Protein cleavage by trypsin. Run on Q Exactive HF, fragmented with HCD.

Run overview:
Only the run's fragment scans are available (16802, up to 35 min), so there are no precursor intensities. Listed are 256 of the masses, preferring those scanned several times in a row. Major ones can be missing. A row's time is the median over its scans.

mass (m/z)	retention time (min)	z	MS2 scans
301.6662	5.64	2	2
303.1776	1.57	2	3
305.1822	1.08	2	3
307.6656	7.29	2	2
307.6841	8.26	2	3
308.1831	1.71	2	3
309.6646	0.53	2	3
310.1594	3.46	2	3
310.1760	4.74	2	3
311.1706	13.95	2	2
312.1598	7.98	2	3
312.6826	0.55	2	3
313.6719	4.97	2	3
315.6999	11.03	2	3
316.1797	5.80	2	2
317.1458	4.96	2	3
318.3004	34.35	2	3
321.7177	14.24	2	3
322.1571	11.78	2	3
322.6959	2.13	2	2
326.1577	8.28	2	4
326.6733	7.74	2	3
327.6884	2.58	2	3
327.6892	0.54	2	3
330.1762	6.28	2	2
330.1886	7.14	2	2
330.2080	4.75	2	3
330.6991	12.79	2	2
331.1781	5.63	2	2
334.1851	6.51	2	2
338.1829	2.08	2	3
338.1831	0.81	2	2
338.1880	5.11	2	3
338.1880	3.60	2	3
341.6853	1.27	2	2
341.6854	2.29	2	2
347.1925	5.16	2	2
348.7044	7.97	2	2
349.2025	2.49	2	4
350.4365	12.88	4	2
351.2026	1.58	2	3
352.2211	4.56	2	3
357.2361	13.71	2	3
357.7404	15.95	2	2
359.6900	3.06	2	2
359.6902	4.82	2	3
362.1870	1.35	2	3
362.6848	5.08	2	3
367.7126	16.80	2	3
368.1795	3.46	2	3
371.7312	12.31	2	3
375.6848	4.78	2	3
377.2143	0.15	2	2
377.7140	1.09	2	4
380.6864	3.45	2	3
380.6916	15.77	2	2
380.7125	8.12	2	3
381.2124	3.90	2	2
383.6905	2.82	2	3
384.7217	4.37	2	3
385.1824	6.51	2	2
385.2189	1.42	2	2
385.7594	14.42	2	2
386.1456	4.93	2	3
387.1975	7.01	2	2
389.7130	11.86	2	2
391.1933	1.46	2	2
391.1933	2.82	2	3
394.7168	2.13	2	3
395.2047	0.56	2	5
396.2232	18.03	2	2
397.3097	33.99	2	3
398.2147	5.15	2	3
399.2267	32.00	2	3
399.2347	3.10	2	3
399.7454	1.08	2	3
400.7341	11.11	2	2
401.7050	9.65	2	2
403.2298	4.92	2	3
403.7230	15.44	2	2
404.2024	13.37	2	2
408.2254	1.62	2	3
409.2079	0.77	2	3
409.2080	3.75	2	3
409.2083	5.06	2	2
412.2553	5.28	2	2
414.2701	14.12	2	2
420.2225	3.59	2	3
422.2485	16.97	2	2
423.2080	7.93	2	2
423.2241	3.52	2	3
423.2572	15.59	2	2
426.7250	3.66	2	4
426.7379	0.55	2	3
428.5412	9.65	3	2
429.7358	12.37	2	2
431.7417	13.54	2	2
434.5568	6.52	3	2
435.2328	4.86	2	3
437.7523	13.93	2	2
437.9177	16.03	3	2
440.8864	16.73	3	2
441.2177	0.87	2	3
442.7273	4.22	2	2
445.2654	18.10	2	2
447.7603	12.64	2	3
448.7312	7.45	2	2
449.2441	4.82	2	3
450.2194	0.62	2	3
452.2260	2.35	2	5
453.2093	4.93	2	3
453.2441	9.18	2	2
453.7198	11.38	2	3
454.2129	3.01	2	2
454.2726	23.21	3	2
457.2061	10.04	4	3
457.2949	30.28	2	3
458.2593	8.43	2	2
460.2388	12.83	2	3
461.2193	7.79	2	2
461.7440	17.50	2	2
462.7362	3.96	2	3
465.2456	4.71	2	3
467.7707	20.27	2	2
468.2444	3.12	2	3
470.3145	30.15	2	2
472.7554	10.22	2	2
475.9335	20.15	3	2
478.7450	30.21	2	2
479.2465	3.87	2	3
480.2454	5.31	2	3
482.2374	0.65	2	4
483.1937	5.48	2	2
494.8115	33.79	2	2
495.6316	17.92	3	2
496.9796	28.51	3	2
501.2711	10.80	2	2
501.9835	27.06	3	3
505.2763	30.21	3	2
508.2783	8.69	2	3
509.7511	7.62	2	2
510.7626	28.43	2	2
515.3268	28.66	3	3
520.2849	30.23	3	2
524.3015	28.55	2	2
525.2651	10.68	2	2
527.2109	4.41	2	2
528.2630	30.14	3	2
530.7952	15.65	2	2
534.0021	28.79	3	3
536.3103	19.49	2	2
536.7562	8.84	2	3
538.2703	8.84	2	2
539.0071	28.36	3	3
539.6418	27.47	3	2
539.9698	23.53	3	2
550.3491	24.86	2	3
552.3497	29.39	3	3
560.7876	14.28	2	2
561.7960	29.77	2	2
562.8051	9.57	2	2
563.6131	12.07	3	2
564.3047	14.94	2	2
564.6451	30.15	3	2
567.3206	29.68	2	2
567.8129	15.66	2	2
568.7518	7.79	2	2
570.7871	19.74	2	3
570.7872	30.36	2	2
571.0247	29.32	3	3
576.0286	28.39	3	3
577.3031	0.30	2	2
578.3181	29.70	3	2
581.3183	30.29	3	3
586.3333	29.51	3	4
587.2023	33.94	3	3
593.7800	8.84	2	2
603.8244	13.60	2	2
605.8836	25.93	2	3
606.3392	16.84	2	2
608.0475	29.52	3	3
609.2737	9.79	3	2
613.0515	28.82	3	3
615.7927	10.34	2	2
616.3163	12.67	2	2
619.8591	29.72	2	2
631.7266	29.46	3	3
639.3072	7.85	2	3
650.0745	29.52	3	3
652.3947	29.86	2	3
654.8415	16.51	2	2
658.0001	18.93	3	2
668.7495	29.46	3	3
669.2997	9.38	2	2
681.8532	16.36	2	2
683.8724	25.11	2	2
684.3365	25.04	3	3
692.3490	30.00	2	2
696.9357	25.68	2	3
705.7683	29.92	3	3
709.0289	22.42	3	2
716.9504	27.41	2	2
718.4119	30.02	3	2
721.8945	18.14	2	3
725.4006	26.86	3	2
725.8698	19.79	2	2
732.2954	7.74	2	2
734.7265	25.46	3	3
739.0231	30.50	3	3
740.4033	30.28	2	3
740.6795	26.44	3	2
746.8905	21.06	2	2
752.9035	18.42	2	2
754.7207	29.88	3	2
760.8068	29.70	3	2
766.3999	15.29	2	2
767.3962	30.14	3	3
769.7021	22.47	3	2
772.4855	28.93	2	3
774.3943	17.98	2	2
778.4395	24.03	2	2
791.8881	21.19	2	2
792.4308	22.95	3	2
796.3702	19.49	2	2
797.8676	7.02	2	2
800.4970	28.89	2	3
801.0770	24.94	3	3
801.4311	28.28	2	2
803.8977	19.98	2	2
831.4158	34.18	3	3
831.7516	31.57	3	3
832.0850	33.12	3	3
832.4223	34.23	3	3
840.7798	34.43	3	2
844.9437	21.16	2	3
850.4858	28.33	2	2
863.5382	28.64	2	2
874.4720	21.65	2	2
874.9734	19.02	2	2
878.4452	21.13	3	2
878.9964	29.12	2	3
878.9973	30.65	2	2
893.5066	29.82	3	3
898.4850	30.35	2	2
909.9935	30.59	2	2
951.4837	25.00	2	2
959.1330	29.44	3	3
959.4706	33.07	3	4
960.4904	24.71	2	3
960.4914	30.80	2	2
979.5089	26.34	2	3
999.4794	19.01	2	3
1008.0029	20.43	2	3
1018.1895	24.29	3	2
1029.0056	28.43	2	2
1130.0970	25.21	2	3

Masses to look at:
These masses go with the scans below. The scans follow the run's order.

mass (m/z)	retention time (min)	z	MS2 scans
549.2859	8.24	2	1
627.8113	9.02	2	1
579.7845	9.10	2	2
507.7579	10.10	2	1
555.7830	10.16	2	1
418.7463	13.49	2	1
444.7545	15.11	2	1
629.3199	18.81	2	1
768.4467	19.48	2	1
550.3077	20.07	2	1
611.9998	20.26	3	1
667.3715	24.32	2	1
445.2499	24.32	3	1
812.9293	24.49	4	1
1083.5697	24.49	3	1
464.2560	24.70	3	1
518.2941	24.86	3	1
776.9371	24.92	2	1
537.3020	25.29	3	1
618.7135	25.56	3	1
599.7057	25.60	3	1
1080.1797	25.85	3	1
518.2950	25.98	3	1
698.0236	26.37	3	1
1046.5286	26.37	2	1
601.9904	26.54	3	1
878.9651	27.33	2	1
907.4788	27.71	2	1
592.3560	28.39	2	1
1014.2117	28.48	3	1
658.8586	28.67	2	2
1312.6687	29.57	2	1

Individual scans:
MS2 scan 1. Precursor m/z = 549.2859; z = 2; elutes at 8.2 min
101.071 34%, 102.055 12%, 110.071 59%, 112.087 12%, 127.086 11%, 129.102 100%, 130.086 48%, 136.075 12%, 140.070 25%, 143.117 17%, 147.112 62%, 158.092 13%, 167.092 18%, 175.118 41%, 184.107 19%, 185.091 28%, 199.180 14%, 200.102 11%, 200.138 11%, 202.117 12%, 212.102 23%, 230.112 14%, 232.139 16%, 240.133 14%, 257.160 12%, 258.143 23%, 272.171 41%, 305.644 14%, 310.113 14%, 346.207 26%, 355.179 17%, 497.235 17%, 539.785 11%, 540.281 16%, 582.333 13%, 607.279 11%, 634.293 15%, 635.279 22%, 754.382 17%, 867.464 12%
Assignments: y1 +K 147.11 | y3 +AQ 346.21 | y5 +HV 582.33 | y7 +GD 754.38 | y8 +L 867.46 | b2 +QT 230.11 | y1-H2O 129.10 | y1-NH3 130.09 | y2-H2O 257.16 | y2-NH3 258.14 | b2-H2O 212.10 | b5-H2O 497.24 | b6-H2O 634.29 | b6-NH3 635.28 | a1 101.07 | a2 202.12 | precursor-H2O++ 539.79 | precursor-NH3++ 540.28 | internal AQ 200.10 | internal GDH 310.11 | immonium H 110.07
Proposed peptides: {"QTLGDHVAQK isolated at M+1": "probable, 90%"}

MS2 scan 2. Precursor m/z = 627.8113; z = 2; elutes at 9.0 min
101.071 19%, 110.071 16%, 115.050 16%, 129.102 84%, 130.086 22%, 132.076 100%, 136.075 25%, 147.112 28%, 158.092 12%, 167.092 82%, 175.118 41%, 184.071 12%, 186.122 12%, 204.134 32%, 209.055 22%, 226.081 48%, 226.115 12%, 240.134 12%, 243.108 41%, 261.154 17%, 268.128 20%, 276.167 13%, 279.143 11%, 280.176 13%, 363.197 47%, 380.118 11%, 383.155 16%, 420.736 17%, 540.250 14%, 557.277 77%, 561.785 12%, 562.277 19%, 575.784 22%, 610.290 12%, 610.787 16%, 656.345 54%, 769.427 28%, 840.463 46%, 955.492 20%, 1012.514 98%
Assignments: y1 +R 175.12 | y2 +T 276.17 | y3 +S 363.20 | y4 +H(+57.02) 557.28 | y5 +V 656.35 | y6 +L 769.43 | y7 +A 840.46 | y7++ 420.74 | y8 +D 955.49 | y9 +G 1012.51 | b2 +NQ 243.11 | y1-NH3 158.09 | y4-NH3 540.25 | y10-H2O++ 561.79 | y10-NH3++ 562.28 | b2-NH3 226.08 | immonium Q 101.07 | immonium H 110.07
Proposed peptides: {"NQGDALVH(+57.02)STR": "probable, 90%"}

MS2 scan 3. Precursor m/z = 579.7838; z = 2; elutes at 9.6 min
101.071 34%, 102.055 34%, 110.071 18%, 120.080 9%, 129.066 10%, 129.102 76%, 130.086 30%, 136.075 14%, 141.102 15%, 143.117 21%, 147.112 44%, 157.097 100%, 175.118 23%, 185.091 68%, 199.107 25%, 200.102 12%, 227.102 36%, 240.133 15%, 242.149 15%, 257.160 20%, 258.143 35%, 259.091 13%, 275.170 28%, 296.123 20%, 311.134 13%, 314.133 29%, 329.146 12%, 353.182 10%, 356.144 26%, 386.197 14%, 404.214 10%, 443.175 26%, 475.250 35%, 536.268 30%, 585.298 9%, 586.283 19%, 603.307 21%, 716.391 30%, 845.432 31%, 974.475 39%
Assignments: y1 +K 147.11 | y2 +Q 275.17 | y3 +E 404.21 | y4 +A 475.25 | y5 +Q 603.31 | y6 +I 716.39 | y7 +E 845.43 | y8 +E 974.48 | y9++ +P 536.27 | b2 +SP 185.09 | b3 +E 314.13 | b4 +E 443.18 | y1-H2O 129.10 | y1-NH3 130.09 | y2-H2O 257.16 | y2-NH3 258.14 | y3-H2O 386.20 | y5-H2O 585.30 | y5-NH3 586.28 | b3-H2O 296.12 | a2 157.10 | internal PE-CO 199.11 | internal QA 200.10 | internal PE 227.10 | internal IQ 242.15 | internal EE 259.09 | internal QAE-H2O 311.13 | internal QAE 329.15 | internal PEE 356.14 | immonium Q 101.07 | immonium E 102.06
Proposed peptides: {"SPEEIQAEQK": "secure, 99%"}

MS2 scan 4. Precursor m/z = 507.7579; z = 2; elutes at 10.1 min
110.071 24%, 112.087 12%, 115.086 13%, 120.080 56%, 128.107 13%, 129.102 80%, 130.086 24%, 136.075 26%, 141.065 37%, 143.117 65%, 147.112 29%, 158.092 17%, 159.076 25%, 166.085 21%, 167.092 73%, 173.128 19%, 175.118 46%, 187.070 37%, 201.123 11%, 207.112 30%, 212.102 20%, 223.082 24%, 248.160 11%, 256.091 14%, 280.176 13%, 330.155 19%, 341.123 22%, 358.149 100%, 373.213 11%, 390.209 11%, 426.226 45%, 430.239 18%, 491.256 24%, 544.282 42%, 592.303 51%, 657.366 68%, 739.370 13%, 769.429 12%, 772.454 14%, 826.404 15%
Assignments: y1 +R 175.12 | y4 +PTG 430.24 | y5 +N 544.28 | y6 +I 657.37 | y7++ +H(+57.02) 426.23 | b2 +YH(+57.02) 358.15 | y1-NH3 158.09 | y4-NH3++ 207.11 | a2 330.16 | immonium H 110.07 | immonium R-NH3 112.09 | immonium Y 136.08
Proposed peptides: {"YH(+57.02)INPTGR": "favoured, 75%"}

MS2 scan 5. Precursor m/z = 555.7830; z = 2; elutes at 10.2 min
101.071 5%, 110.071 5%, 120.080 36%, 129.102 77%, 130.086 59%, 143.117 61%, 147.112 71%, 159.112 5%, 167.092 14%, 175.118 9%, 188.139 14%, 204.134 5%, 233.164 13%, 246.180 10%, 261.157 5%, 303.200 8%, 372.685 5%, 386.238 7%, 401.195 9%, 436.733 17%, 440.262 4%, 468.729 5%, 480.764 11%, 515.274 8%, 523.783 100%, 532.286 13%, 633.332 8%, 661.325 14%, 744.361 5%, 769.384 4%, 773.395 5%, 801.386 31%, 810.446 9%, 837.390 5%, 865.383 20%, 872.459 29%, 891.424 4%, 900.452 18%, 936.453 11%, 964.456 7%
Assignments: y1 +K 147.11 | y2 +V 246.18 | y3 +G 303.20 | b2 +FL 261.16 | b4 +RD 532.29 | b5 +E 661.33 | b7 +M(+15.99)G 865.38 | b8 +V 964.46 | y1-H2O 129.10 | y1-NH3 130.09 | y4-CH4SO 386.24 | b6-CH4SO 744.36 | b7-CH4SO 801.39 | b8-CH4SO 900.45 | a2 233.16 | a5 633.33 | a7 837.39 | a8 936.45 | precursor-CH4SO++ 523.78 | immonium F 120.08
Proposed peptides: {"FLRDEM(+15.99)GVK": "secure, 99%"}

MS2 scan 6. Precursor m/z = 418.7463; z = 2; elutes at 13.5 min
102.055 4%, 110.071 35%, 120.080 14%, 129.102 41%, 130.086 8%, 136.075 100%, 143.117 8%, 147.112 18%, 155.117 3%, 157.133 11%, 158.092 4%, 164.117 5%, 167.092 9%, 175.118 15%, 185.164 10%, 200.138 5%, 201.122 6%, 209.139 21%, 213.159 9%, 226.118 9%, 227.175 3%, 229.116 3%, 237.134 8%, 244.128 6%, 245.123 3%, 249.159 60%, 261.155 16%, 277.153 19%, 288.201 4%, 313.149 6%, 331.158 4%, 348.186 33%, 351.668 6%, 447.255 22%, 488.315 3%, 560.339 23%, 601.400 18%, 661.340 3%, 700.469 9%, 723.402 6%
Assignments: y1 +K 147.11 | y2 +N 261.16 | y3 +S 348.19 | y4 +V 447.26 | y5 +I 560.34 | y6 +Y 723.40 | b2 +LY 277.15 | y1-H2O 129.10 | y1-NH3 130.09 | y2-NH3 244.13 | y3-NH3 331.16 | a2 249.16 | internal IV-CO 185.16 | internal IV 213.16 | immonium Y 136.08
Proposed peptides: {"LYIVSNK": "probable, 95%"}

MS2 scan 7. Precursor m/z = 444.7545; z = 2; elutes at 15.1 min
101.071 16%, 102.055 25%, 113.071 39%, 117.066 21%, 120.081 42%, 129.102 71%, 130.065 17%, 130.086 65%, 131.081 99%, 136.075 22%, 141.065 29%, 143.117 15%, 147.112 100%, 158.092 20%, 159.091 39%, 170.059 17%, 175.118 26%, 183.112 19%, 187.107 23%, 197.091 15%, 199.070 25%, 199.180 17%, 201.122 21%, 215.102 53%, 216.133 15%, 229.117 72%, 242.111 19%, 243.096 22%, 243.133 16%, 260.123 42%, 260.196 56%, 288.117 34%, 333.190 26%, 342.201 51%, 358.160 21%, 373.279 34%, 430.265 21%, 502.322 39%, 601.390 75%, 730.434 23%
Assignments: y1 +K 147.11 | y2 +L 260.20 | y3 +L 373.28 | y4 +E 502.32 | y5 +V 601.39 | y6 +E 730.43 | b2 +(+57.02)-TE 288.12 | y1-H2O 129.10 | y1-NH3 130.09 | a1 131.08 | a2 260.12 | internal EV-CO 201.12 | internal EV 229.12 | internal EL 243.13 | internal VEL 342.20 | internal EVE 358.16 | immonium E 102.06
Proposed peptides: {"(+57.02)-TEVELLK": "probable, 85%"}

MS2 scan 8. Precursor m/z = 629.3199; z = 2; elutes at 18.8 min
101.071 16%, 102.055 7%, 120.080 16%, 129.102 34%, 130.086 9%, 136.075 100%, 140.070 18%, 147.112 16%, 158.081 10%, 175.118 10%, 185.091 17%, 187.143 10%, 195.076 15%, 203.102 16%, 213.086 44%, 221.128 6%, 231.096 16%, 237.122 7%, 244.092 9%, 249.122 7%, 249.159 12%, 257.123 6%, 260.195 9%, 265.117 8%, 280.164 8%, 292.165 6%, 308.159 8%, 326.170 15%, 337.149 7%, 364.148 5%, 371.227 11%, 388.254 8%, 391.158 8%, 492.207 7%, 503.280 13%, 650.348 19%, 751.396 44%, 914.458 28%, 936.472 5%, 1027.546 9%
Assignments: y1 +K 147.11 | y2 +L 260.20 | y3 +Q 388.25 | y4 +D 503.28 | y5 +F 650.35 | y6 +T 751.40 | y7 +Y 914.46 | y8 +L 1027.55 | b2 +ET 231.10 | y1-H2O 129.10 | y1-NH3 130.09 | y3-NH3 371.23 | b2-H2O 213.09 | b3-H2O 326.17 | a1 102.06 | a2 203.10 | internal TF-CO 221.13 | internal YT-CO 237.12 | internal DQ 244.09 | internal TF 249.12 | internal YT 265.12 | internal TFD 364.15 | internal FDQ 391.16 | internal TFDQ 492.21 | immonium Q 101.07 | immonium F 120.08 | immonium Y 136.08
Proposed peptides: {"ETLYTFDQLK": "secure, 99%"}

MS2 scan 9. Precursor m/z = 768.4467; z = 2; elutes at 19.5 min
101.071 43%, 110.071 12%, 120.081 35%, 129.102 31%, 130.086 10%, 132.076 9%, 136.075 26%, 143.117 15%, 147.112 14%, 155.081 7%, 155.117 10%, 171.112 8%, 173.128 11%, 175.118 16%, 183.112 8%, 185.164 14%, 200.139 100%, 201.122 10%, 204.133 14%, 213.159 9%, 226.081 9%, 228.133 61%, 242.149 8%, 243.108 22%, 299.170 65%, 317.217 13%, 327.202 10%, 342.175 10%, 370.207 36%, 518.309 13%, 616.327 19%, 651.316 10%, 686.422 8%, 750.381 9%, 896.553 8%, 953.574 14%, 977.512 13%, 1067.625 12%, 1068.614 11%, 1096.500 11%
Assignments: y1 +K 147.11 | y2 +G 204.13 | y3 +L 317.22 | y7 686.42 | y9 +PI 896.55 | y10 +G 953.57 | y11 +N 1067.63 | b2 +(+57.02)-AV 228.13 | b3 +A 299.17 | b4 +A 370.21 | y1-H2O 129.10 | y1-NH3 130.09 | a1 101.07 | a2 200.14 | internal VA-CO 143.12 | internal GP 155.08 | internal VA 171.11 | internal VL-CO 185.16 | internal VL 213.16 | internal VAA 242.15 | internal AVNG 342.18
Proposed peptides: {"(+57.02)-AVAAVNGPIAQAVLGK": "favoured, 75%"}

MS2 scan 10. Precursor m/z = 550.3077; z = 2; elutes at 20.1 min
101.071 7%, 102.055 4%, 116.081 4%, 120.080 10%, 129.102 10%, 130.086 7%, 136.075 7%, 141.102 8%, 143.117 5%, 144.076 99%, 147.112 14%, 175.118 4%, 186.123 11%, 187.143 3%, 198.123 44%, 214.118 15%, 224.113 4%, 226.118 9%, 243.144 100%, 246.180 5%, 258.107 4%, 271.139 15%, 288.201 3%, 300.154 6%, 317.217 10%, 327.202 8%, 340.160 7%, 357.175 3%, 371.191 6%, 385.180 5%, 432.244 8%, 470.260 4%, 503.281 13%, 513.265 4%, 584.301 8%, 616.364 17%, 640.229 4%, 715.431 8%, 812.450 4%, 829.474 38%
Assignments: y1 +R 175.12 | y4 +RER 616.36 | y5 +V 715.43 | y6 +N 829.47 | b3 +QAA 271.14 | b4 +N 385.18 | y6-NH3 812.45 | a1 101.07 | a3 243.14 | immonium E 102.06
Proposed peptides: {"QAANVRERR": "probable, 95%"}

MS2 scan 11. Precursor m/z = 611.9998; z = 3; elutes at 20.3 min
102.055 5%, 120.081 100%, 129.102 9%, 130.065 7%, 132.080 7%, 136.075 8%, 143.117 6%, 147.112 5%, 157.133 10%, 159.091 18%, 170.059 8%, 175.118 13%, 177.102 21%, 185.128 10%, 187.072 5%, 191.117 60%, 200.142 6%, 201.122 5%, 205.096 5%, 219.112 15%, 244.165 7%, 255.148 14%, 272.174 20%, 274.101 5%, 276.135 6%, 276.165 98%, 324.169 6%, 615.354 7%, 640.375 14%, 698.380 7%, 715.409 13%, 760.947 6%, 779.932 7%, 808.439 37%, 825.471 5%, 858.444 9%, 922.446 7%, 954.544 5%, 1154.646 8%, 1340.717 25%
Assignments: y1 +R 175.12 | y2 +T 276.17 | y6 698.38 | y10++ 615.35 | y12++ +SL 715.41 | y14++ +GE 808.44 | b2 +AF 219.11 | b3 +G 276.14 | a2 191.12 | internal FG-CO 177.10 | internal GE 187.07 | internal SL 201.12 | internal FG 205.10 | internal GES 274.10 | immonium E 102.06 | immonium F 120.08 | immonium Y 136.08
Proposed peptides: {"AFGESLLVYRPPIDTR": "probable, 90%"}

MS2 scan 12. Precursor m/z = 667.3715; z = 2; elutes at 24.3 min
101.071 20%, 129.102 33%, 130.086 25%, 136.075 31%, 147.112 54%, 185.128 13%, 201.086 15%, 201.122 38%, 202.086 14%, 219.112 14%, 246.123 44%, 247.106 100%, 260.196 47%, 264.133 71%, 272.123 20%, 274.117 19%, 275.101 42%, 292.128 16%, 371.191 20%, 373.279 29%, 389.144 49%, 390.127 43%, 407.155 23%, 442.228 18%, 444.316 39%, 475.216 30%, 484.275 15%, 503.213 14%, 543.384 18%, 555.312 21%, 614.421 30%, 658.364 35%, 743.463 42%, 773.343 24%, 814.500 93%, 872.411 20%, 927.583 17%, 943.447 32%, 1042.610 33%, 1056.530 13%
Assignments: y1 +K 147.11 | y2 +L 260.20 | y3 +L 373.28 | y4 +A 444.32 | y5 +V 543.38 | y6 +A 614.42 | y7 +E 743.46 | y8 +A 814.50 | y9 +I 927.58 | y10 +D 1042.61 | b2 +QY 292.13 | b3 +D 407.16 | y1-H2O 129.10 | y1-NH3 130.09 | b2-H2O 274.12 | b2-NH3 275.10 | b3-H2O 389.14 | b3-NH3 390.13 | b4-NH3 503.21 | b7-H2O 773.34 | b8-H2O 872.41 | b9-H2O 943.45 | b10-H2O 1056.53 | a1 101.07 | a2 264.13 | precursor-H2O++ 658.36 | internal IA 185.13 | internal AE 201.09 | internal AEA 272.12 | internal AEAV 371.19 | immonium Y 136.08
Proposed peptides: {"QYDIAEAVALLK": "secure, 99%"}

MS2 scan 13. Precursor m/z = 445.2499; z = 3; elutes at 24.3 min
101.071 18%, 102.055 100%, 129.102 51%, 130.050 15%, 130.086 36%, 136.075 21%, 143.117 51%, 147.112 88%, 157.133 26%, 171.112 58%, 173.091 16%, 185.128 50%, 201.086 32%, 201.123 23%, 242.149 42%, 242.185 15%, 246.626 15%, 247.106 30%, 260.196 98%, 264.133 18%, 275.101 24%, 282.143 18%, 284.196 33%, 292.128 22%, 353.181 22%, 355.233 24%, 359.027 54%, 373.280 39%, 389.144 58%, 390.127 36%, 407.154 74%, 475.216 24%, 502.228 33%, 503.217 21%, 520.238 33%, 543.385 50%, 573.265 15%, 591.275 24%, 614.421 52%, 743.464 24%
Same neutral mass as scan 12, in a different charge state and at about the same time. Recurring here: that scan's b2, b3, y1, y2, y3, y5, y6 and y7.
Assignments: y1 +K 147.11 | y2 +L 260.20 | y3 +L 373.28 | y5 +VA 543.39 | y6 +A 614.42 | y7 +E 743.46 | b2 +QY 292.13 | b3 +D 407.15 | b4 +I 520.24 | b5 +A 591.28 | y1-H2O 129.10 | y1-NH3 130.09 | y2-H2O 242.19 | b2-NH3 275.10 | b3-H2O 389.14 | b3-NH3 390.13 | b4-H2O 502.23 | b5-H2O 573.27 | a1 101.07 | a2 264.13 | internal AV-CO 143.12 | internal IA-CO 157.13 | internal AV 171.11 | internal AE-CO 173.09 | internal IA 185.13 | internal AE 201.09 | internal AVA 242.15 | internal VAL 284.20 | internal AVAL 355.23 | immonium E 102.06 | immonium Y 136.08
Proposed peptides: {"QYDIAEAVALLK": "secure, 99%"}

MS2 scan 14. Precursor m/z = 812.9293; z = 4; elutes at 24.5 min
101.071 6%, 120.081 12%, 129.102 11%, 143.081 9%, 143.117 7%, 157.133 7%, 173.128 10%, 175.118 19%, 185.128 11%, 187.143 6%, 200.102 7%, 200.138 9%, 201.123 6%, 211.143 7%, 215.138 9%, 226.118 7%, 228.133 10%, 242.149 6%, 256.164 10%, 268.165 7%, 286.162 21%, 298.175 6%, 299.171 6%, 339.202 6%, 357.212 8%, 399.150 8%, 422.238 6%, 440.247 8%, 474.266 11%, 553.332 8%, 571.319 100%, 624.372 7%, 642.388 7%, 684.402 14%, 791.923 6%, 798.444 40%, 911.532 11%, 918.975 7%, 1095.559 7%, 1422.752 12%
Assignments: y1 +R 175.12 | y4 +GLE 474.27 | y5 +P 571.32 | y5++ 286.16 | y6 +L 684.40 | y7 +N 798.44 | y8 +L 911.53 | y13 1422.75 | y17++ 918.98 | b2 +AA 143.08 | b3 +L 256.16 | b4 +T 357.21 | b4-H2O 339.20 | b5-H2O 440.25 | b6-H2O 553.33 | b7-H2O 624.37 | internal AL-CO 157.13 | internal SL-CO 173.13 | internal AL 185.13 | internal LT-CO 187.14 | internal AQ 200.10 | internal LN-CO 200.14 | internal SL 201.12 | internal LP 211.14 | internal LT 215.14 | internal LN 228.13 | internal LPG 268.17 | internal PADD 399.15 | immonium Q 101.07
Proposed peptides: {"AALTTLALAQEESLGDNKPADDLLNLPGLER": "probable, 90%"}

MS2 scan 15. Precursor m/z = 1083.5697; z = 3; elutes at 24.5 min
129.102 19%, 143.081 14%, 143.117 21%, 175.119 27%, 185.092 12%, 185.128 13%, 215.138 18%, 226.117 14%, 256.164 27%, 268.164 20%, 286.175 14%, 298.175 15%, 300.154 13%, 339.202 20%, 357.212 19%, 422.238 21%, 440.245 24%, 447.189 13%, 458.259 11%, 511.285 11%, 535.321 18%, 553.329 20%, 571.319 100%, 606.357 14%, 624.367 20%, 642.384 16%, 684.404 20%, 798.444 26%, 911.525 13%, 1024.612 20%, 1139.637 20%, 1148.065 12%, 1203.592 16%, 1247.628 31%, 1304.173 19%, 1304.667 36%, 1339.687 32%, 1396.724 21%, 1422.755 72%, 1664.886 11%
Same neutral mass as scan 14, in a different charge state and at about the same time. The peaks in common include scan 14's b3, b4, y1, y5, y6, y7, y8 and y13.
Assignments: y1 +R 175.12 | y5 571.32 | y6 +L 684.40 | y7 +N 798.44 | y8 +L 911.53 | y9 +L 1024.61 | y10 +D 1139.64 | y13 +PAD 1422.76 | y15 +NK 1664.89 | y21++ 1148.07 | y23++ +AQ 1247.63 | y24++ +L 1304.17 | b2 +AA 143.08 | b3 +L 256.16 | b4 +T 357.21 | b5 +T 458.26 | b7 +LA 642.38 | b26++ 1339.69 | y22-NH3++ 1203.59 | b4-H2O 339.20 | b5-H2O 440.25 | b6-H2O 553.33 | b7-H2O 624.37 | internal AL 185.13 | internal LT 215.14 | internal LPG 268.16 | internal ALT 286.18 | internal GLE 300.15 | y24++ iso1 1304.67
Proposed peptides: {"AALTTLALAQEESLGDNKPADDLLNLPGLER": "secure, 99%"}

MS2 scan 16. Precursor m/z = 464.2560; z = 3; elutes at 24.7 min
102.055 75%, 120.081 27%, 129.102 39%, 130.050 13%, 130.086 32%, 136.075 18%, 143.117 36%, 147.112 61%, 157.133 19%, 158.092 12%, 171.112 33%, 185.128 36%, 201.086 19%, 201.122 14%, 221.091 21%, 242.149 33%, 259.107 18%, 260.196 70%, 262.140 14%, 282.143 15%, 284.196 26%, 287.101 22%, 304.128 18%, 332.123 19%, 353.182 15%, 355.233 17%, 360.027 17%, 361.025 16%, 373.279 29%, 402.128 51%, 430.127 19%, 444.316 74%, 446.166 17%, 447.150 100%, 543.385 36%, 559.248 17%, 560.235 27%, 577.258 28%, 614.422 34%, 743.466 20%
Assignments: nothing assigned
Proposed peptides: not identified

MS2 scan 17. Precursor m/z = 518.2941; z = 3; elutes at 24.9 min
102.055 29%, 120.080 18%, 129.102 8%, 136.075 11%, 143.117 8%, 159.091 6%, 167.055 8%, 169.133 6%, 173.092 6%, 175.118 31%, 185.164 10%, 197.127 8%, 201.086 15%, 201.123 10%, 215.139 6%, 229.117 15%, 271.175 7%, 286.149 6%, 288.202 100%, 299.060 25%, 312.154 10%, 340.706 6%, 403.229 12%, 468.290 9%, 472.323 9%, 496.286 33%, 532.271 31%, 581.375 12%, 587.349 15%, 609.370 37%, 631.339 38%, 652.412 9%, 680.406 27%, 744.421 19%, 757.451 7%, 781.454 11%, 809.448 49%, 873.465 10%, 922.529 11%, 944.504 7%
Assignments: y1 +R 175.12 | y2 +I 288.20 | y3 +D 403.23 | y4 +E 532.27 | y5 +V 631.34 | y6 +L 744.42 | y7 +E 873.47 | y8 +A 944.50 | b2 +RE 286.15 | b4 +PL 496.29 | b5 +L 609.37 | b6 +A 680.41 | b6++ 340.71 | b7 +E 809.45 | b8 +L 922.53 | y2-NH3 271.18 | a4 468.29 | a5 581.38 | a6 652.41 | a7 781.45 | internal AE-CO 173.09 | internal AE 201.09 | internal VE-CO 201.12 | internal VE 229.12 | immonium E 102.06
Proposed peptides: {"REPLLAELVEDIR": "secure, 99%"}

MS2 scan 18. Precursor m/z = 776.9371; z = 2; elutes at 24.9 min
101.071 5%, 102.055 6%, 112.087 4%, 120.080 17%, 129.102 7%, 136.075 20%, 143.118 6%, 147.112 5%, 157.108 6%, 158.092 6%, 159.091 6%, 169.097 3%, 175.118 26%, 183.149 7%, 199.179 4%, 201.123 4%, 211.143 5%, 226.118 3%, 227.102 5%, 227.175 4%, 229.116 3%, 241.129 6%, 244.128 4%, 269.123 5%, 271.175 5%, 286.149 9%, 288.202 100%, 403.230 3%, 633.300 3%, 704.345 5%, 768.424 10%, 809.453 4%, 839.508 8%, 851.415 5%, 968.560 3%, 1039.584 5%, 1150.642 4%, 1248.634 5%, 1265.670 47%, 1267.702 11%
Same neutral mass as scan 17, at another charge and at about the same time. Recurring here: that scan's b2, b7, y1, y2 and y3.
Assignments: y1 +R 175.12 | y2 +I 288.20 | y3 +D 403.23 | b2 +RE 286.15 | b7 809.45 | b10 +LVE 1150.64 | b11 +D 1265.67 | y1-H2O 157.11 | y1-NH3 158.09 | y2-NH3 271.18 | y9-H2O 1039.58 | b2-NH3 269.12 | b11-NH3 1248.63 | precursor-NH3++ 768.42 | internal PL-CO 183.15 | internal LL-CO 199.18 | internal VE-CO 201.12 | internal PL 211.14 | internal EP 227.10 | internal LL 227.18 | internal VE 229.12 | immonium E 102.06 | immonium R-NH3 112.09
Proposed peptides: {"REPLLAELVEDIR": "probable, 90%"}

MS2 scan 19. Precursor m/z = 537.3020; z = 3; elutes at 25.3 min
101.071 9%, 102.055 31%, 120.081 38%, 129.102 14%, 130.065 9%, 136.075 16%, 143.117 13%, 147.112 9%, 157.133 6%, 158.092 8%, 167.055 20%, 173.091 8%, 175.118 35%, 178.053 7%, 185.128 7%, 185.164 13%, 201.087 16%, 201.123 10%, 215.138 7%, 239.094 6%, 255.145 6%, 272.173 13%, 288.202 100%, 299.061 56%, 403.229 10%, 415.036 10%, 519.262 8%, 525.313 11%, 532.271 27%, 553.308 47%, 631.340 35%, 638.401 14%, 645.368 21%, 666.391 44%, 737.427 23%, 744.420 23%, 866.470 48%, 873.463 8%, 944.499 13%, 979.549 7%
Compared with scan 17, this peptide measures about 57.02 Da heavier. The peaks in common include scan 17's y1, y2, y3, y4, y5, y6, y7 and y8. Shifted by that mass: scan 17's b4 to 553.31, b5 to 666.39, b6 to 737.43, b7 to 866.47, b8 to 979.55.
Assignments: y1 +R 175.12 | y2 +I 288.20 | y3 +D 403.23 | y4 +E 532.27 | y5 +V 631.34 | y6 +L 744.42 | y7 +E 873.46 | y8 +A 944.50 | b4 553.31 | b5 +L 666.39 | b6 +A 737.43 | b7 +E 866.47 | b8 +L 979.55 | y1-NH3 158.09 | a4 525.31 | internal LA-CO 157.13 | internal AE-CO 173.09 | internal LA 185.13 | internal AE 201.09 | immonium E 102.06
Proposed peptides: {"(+57.02)-REPLLAELVEDIR": "favoured, 65%", "RE(+57.02)PLLAELVEDIR": "outside chance, 5%"}

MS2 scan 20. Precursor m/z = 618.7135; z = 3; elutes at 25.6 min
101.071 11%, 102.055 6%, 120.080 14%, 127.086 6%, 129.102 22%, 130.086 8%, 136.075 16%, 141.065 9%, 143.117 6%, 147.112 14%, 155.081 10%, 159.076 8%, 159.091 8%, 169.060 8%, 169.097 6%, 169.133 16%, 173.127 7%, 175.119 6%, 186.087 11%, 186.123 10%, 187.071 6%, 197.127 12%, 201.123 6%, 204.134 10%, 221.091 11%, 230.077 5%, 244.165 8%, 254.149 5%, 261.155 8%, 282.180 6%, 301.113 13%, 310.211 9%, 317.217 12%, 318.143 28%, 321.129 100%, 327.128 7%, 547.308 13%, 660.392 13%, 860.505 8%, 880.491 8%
Assignments: y1 +K 147.11 | y2 +G 204.13 | y3 +L 317.22 | y7 880.49 | y1-H2O 129.10 | y1-NH3 130.09 | y2-H2O 186.12 | b2-NH3 282.18 | a1 143.12 | immonium Y 136.08 | immonium W 159.09
Proposed peptides: {"(+57.02)-IKPVLLGPVTYLWLGK": "outside chance, 35%"}

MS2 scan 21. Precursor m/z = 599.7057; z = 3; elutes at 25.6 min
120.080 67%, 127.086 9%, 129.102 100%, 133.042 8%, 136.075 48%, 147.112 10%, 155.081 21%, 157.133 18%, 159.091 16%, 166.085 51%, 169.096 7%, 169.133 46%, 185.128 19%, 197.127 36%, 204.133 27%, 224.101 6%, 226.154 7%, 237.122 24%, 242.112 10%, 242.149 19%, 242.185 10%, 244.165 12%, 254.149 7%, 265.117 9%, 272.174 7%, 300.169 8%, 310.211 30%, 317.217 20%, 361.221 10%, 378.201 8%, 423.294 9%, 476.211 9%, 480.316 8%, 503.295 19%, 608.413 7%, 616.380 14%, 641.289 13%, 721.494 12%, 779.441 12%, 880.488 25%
Assignments: y1 +K 147.11 | y2 +G 204.13 | y3 +L 317.22 | y4 +W 503.30 | y5 +L 616.38 | y6 +Y 779.44 | y7 +T 880.49 | b2 +IK 242.19 | b7 721.49 | y1-H2O 129.10 | internal GPV 254.15 | internal PVL 310.21 | internal TYL 378.20 | internal PVLL 423.29 | internal PVLLG 480.32 | immonium Y 136.08 | immonium W 159.09
Proposed peptides: {"IKPVLLGPVTYLWLGK": "secure, 99%"}

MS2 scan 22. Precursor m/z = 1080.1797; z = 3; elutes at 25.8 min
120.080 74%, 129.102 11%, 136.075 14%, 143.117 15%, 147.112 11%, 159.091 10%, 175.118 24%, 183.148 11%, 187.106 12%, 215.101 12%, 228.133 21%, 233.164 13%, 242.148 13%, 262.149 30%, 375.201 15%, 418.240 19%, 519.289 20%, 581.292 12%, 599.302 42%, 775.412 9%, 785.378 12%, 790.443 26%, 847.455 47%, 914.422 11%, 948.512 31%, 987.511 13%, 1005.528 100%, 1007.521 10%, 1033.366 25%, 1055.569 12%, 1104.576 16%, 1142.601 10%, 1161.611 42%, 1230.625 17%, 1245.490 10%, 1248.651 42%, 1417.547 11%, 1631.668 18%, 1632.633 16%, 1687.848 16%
Assignments: y1 +R 175.12 | y2 +S 262.15 | y4 +GV 418.24 | y5 +T 519.29 | y8 +GTL 790.44 | y9 +G 847.46 | y10 +T 948.51 | y11 +G 1005.53 | y13 +GV 1161.61 | y14 +S 1248.65 | b6 599.30 | b7 +W 785.38 | b8 +E 914.42 | b15 1631.67 | y11-H2O 987.51 | y14-H2O 1230.63 | b6-H2O 581.29 | internal VS 187.11 | internal DV 215.10 | immonium F 120.08 | immonium W 159.09
Proposed peptides: {"TTGPEIWEDTDGDVDVFISGVGTGGTLTGVSR": "probable, 90%"}

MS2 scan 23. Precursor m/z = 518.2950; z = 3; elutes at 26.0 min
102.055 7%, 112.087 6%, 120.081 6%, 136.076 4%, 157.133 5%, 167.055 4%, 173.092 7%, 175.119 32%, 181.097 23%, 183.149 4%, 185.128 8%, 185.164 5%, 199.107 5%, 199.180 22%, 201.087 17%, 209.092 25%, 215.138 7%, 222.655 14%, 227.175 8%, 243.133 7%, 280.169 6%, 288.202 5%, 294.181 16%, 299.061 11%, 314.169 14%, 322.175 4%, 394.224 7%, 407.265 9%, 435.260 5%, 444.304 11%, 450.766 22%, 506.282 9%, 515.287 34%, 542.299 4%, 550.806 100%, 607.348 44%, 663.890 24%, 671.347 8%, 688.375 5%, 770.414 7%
Assignments: y1 +R 175.12 | y3 +IR 444.30 | y3++ 222.66 | y4++ +D 280.17 | y5 +E 688.38 | y6++ +V 394.22 | y7++ +L 450.77 | y8++ +E 515.29 | y9++ +A 550.81 | y10++ +L 607.35 | y11++ +L 663.89 | y4-NH3 542.30 | y5-NH3 671.35 | y6-NH3 770.41 | y8-H2O++ 506.28 | b2-H2O 209.09 | b3-H2O 322.18 | b4-H2O 435.26 | a1 102.06 | a2 199.11 | internal LA-CO 157.13 | internal AE-CO 173.09 | internal LA 185.13 | internal LL-CO 199.18 | internal AE 201.09 | internal EL-CO 215.14 | internal LL 227.18 | internal EL 243.13 | internal LAE 314.17 | immonium R-NH3 112.09
Proposed peptides: {"EPLLAELVEDIRR": "secure, 99%"}

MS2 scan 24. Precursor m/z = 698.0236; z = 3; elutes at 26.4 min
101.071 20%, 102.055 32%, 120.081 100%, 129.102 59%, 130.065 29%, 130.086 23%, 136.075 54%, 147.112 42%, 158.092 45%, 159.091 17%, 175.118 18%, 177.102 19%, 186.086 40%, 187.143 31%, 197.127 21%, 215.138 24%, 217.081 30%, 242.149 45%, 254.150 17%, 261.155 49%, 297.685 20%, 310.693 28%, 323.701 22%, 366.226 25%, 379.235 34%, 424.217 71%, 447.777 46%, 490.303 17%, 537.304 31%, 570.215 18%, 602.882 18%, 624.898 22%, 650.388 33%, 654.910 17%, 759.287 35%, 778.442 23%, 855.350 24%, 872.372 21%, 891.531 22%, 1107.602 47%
Assignments: y1 +K 147.11 | y2 +N 261.16 | y3 +Y 424.22 | y4 +I 537.30 | y5 +L 650.39 | y6 +Q 778.44 | y7 +L 891.53 | y9 +SE 1107.60 | b2 +NA 186.09 | b8 759.29 | b9 +L 872.37 | y1-H2O 129.10 | y1-NH3 130.09 | b6-NH3 570.22 | b9-NH3 855.35 | a2 158.09 | internal TD 217.08 | internal LQ 242.15 | immonium Q 101.07 | immonium E 102.06 | immonium Y 136.08
Proposed peptides: {"NATDNAGDLISELQLIYNK": "secure, 99%"}

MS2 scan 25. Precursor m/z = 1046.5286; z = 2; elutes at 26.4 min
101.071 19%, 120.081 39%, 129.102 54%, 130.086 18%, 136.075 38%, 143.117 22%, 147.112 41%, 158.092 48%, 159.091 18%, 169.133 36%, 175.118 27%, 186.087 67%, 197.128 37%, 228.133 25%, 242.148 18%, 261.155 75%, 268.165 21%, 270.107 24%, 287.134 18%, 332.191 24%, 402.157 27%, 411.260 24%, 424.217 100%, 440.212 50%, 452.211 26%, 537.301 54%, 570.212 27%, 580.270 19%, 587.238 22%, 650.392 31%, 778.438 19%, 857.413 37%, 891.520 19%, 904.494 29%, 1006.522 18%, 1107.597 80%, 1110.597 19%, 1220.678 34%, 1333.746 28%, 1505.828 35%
Same neutral mass as scan 24, at another charge and at about the same time. Recurring here: that scan's y1, y2, y3, y4, y5, y6, y7 and y9.
Assignments: y1 +K 147.11 | y2 +N 261.16 | y3 +Y 424.22 | y4 +I 537.30 | y5 +L 650.39 | y6 +Q 778.44 | y7 +L 891.52 | y9 +SE 1107.60 | y10 +I 1220.68 | y11 +L 1333.75 | y13 +GD 1505.83 | b2 +NA 186.09 | b3 +T 287.13 | b4 +D 402.16 | b6 +NA 587.24 | y1-H2O 129.10 | y1-NH3 130.09 | b3-NH3 270.11 | b6-NH3 570.21 | a2 158.09 | internal LQ 242.15 | immonium Q 101.07 | immonium Y 136.08
Proposed peptides: {"NATDNAGDLISELQLIYNK": "secure, 99%"}

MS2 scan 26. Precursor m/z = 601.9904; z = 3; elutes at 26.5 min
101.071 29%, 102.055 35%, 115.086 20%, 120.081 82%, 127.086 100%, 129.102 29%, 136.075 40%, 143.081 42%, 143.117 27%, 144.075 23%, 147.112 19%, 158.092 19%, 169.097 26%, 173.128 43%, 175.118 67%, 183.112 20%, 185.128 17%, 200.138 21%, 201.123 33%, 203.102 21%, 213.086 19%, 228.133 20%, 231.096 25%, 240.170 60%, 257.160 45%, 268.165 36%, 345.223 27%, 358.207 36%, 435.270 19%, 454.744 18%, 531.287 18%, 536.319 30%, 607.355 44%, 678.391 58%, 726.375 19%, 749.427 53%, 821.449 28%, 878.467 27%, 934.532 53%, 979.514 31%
Assignments: y1 +R 175.12 | y3 +LF 435.27 | y4 +T 536.32 | y5 +A 607.36 | y6 +A 678.39 | y7 +A 749.43 | y8 +E 878.47 | y9 +T 979.51 | b2 +QV 228.13 | b8 726.38 | y1-NH3 158.09 | y10-NH3++ 531.29 | a1 101.07 | a2 200.14 | immonium E 102.06 | immonium F 120.08
Proposed peptides: {"QVAALADGVTEAAATLFR": "secure, 99%"}

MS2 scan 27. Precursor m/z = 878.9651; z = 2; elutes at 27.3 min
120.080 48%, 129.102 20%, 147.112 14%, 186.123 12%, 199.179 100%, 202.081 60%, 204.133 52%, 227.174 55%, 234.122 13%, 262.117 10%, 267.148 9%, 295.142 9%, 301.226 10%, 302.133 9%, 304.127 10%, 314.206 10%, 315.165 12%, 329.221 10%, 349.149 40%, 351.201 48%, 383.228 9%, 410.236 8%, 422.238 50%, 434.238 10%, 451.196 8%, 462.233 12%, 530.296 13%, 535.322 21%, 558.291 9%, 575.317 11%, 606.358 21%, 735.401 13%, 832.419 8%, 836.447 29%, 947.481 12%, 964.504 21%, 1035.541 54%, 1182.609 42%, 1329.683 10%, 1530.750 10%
Assignments: y1 +K 147.11 | y2 +G 204.13 | y3 +F 351.20 | y4 +A 422.24 | y5 +L 535.32 | y6 +A 606.36 | y7 +E 735.40 | y8 +T 836.45 | y9 +Q 964.50 | y10 +A 1035.54 | y11 +F 1182.61 | y12 +F 1329.68 | y14 +SN 1530.75 | b2 +LL 227.17 | b3 +S 314.21 | b5 +NF 575.32 | y1-H2O 129.10 | y2-H2O 186.12 | y9-NH3 947.48 | b4-H2O 410.24 | b5-NH3 558.29 | a2 199.18 | internal SN 202.08 | internal NF-CO 234.12 | internal NF 262.12 | internal FF-CO 267.15 | internal FF 295.14 | internal TEA 302.13 | internal LSN 315.17 | internal SNF 349.15 | internal LSNF 462.23 | immonium F 120.08
Proposed peptides: {"LLSNFFAQTEALAFGK": "secure, 99%"}

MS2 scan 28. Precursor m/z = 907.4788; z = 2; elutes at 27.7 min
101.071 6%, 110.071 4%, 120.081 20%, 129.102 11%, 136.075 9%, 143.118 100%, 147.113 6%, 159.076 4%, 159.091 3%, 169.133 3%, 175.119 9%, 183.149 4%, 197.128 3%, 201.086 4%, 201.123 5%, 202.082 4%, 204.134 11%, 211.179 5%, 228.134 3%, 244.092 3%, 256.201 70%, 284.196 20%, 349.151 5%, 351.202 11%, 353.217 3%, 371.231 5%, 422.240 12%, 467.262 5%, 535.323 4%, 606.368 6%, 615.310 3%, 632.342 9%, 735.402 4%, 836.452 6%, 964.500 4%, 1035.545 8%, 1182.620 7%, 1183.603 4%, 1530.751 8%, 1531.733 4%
Against scan 27, the neutral mass is about 57.03 Da heavier. Shared peaks include scan 27's y4, y5, y7, y8, y9, y10, y11 and y14. Moved by the same mass: scan 27's b2 to 284.20, b3 to 371.23, b5 to 632.34.
Assignments: y1 +K 147.11 | y2 +G 204.13 | y3 +F 351.20 | y4 +A 422.24 | y5 +L 535.32 | y7 +EA 735.40 | y8 +T 836.45 | y9 +Q 964.50 | y10 +A 1035.55 | y11 +F 1182.62 | y14 +SNF 1530.75 | b2 +(+57.02)-LL 284.20 | b3 +S 371.23 | b5 +NF 632.34 | y1-H2O 129.10 | b3-H2O 353.22 | b4-H2O 467.26 | b5-NH3 615.31 | a1 143.12 | a2 256.20 | internal EA 201.09 | internal LS 201.12 | internal SN 202.08 | internal SNF 349.15 | immonium Q 101.07 | immonium F 120.08
Proposed peptides: {"(+57.02)-LLSNFFAQTEALAFGK": "favoured, 70%"}

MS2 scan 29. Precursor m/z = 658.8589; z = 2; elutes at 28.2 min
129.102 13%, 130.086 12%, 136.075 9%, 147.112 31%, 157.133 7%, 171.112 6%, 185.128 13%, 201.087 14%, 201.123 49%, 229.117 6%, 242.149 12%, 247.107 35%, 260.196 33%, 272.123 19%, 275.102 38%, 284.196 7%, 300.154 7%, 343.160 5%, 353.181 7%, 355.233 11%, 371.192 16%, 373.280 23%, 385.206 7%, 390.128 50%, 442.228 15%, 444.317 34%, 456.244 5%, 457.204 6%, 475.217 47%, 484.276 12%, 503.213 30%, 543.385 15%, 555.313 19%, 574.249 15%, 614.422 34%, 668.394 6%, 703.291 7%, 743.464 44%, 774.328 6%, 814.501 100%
Relative to scan 13, this peptide measures about 17.02 Da lighter. Recurring here: scan 13's y1, y2, y3, y5, y6 and y7. Moved by the same mass: that scan's b2 to 275.10, b3 to 390.13, b4 to 503.21, b5 to 574.25.
Assignments: y1 +K 147.11 | y2 +L 260.20 | y3 +L 373.28 | y4 +A 444.32 | y5 +V 543.39 | y6 +A 614.42 | y7 +E 743.46 | y8 +A 814.50 | b2 +(-17.03)-QY 275.10 | b3 +D 390.13 | b4 +I 503.21 | b5 +A 574.25 | b6 +E 703.29 | b7 +A 774.33 | y1-H2O 129.10 | y1-NH3 130.09 | a2 247.11 | a4 475.22 | internal IA-CO 157.13 | internal AV 171.11 | internal IA 185.13 | internal AE 201.09 | internal DI-CO 201.12 | internal DI 229.12 | internal AVA 242.15 | internal AEA 272.12 | internal VAL 284.20 | internal DIA 300.15 | internal AVAL 355.23 | internal AEAV 371.19 | internal IAEA 385.21 | immonium Y 136.08
Proposed peptides: {"(-17.03)-QYDIAEAVALLK": "secure, 99%"}

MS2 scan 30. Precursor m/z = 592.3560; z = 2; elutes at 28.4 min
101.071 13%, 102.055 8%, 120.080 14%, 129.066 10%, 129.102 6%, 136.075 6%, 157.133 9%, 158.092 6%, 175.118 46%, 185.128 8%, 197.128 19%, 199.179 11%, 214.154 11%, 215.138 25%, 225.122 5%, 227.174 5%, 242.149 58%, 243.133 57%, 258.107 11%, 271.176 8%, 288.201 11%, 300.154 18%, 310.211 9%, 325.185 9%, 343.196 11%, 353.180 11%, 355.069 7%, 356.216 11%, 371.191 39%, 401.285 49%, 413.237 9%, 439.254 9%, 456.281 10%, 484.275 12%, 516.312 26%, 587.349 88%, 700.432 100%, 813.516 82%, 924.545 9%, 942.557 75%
Assignments: y1 +R 175.12 | y2 +L 288.20 | y3 +L 401.29 | y4 +D 516.31 | y5 +A 587.35 | y6 +I 700.43 | y7 +L 813.52 | y8 +E 942.56 | b2 +GA 129.07 | b3 +I 242.15 | b4 +E 371.19 | b5 +L 484.28 | y1-NH3 158.09 | y2-NH3 271.18 | y8-H2O 924.55 | b4-H2O 353.18 | a2 101.07 | a3 214.15 | a4 343.20 | a5 456.28 | internal AI-CO 157.13 | internal AI 185.13 | internal LI-CO 199.18 | internal IE-CO 215.14 | internal IE-H2O 225.12 | internal LI 227.17 | internal IE 243.13 | internal IAD 300.15 | internal IEL 356.22 | internal LIAD 413.24 | immonium E 102.06
Proposed peptides: {"GAIELIADLLR": "secure, 99%"}

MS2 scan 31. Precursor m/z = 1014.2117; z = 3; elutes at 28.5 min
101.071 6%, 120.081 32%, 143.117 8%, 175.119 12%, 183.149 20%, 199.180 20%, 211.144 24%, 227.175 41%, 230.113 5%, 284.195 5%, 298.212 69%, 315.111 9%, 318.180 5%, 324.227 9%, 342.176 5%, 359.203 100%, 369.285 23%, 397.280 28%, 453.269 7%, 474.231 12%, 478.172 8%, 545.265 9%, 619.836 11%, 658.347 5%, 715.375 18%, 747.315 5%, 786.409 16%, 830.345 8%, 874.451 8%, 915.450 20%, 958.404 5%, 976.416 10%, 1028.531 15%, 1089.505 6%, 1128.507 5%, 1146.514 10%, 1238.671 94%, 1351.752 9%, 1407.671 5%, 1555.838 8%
Assignments: y1 +R 175.12 | y3 +PS 359.20 | y4 +D 474.23 | y5 +A 545.27 | y6 +L 658.35 | y7 +G 715.38 | y8 +A 786.41 | y9 +E 915.45 | y10 +L 1028.53 | y12 +PL 1238.67 | y12++ 619.84 | y13 +L 1351.75 | y15 +GF 1555.84 | b2 +LI 227.18 | b3 +A 298.21 | b4 +V 397.28 | b8 874.45 | y3-NH3 342.18 | a2 199.18 | a4 369.29 | internal LP-CO 183.15 | internal LP 211.14 | internal TQ 230.11 | internal IAV 284.20 | internal PGC(+57.02) 315.11 | internal LGF 318.18 | internal LPL 324.23 | internal PLLE 453.27 | internal PGC(+57.02)Y 478.17 | immonium Q 101.07 | immonium F 120.08
Proposed peptides: {"LIAVPGC(+57.02)YPTATQLGFLPLLEAGLADPSR": "secure, 99%"}

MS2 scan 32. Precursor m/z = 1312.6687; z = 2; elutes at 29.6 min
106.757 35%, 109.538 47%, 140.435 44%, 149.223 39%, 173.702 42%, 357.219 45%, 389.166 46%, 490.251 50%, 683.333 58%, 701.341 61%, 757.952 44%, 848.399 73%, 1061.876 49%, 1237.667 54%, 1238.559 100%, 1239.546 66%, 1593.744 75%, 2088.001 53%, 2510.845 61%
Assignments: y4 490.25 | y10 1238.56 | b4 389.17 | b8 701.34 | b9 +F 848.40 | y3-H2O 357.22 | b8-H2O 683.33
Proposed peptides: {"ESTALGAAFLAGLAIGYWNDLDEVK": "uncertain, 60%"}

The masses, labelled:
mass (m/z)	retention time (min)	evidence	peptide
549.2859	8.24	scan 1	QTLGDHVAQK isolated at M+1
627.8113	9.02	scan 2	NQGDALVH(+57.02)STR
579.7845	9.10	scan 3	SPEEIQAEQK
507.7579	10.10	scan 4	YH(+57.02)INPTGR (uncertain)
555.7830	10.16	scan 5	FLRDEM(+15.99)GVK
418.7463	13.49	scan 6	LYIVSNK
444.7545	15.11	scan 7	(+57.02)-TEVELLK
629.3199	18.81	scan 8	ETLYTFDQLK
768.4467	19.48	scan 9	(+57.02)-AVAAVNGPIAQAVLGK (uncertain)
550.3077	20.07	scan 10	QAANVRERR
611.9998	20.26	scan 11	AFGESLLVYRPPIDTR
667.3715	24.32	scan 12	QYDIAEAVALLK
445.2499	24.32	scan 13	QYDIAEAVALLK
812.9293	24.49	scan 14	AALTTLALAQEESLGDNKPADDLLNLPGLER
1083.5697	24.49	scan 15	AALTTLALAQEESLGDNKPADDLLNLPGLER
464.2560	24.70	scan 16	not assigned
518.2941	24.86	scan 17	REPLLAELVEDIR
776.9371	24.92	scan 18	REPLLAELVEDIR
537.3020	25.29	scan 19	(+57.02)-REPLLAELVEDIR (uncertain)
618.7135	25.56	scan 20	(+57.02)-IKPVLLGPVTYLWLGK (only a guess)
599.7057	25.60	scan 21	IKPVLLGPVTYLWLGK
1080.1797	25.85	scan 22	TTGPEIWEDTDGDVDVFISGVGTGGTLTGVSR
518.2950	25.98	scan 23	EPLLAELVEDIRR
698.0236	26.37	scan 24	NATDNAGDLISELQLIYNK
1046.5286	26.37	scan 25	NATDNAGDLISELQLIYNK
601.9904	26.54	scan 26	QVAALADGVTEAAATLFR
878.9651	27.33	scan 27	LLSNFFAQTEALAFGK
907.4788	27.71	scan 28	(+57.02)-LLSNFFAQTEALAFGK (uncertain)
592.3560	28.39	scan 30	GAIELIADLLR
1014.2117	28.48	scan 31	LIAVPGC(+57.02)YPTATQLGFLPLLEAGLADPSR
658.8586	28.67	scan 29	(-17.03)-QYDIAEAVALLK
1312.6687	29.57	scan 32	ESTALGAAFLAGLAIGYWNDLDEVK (uncertain)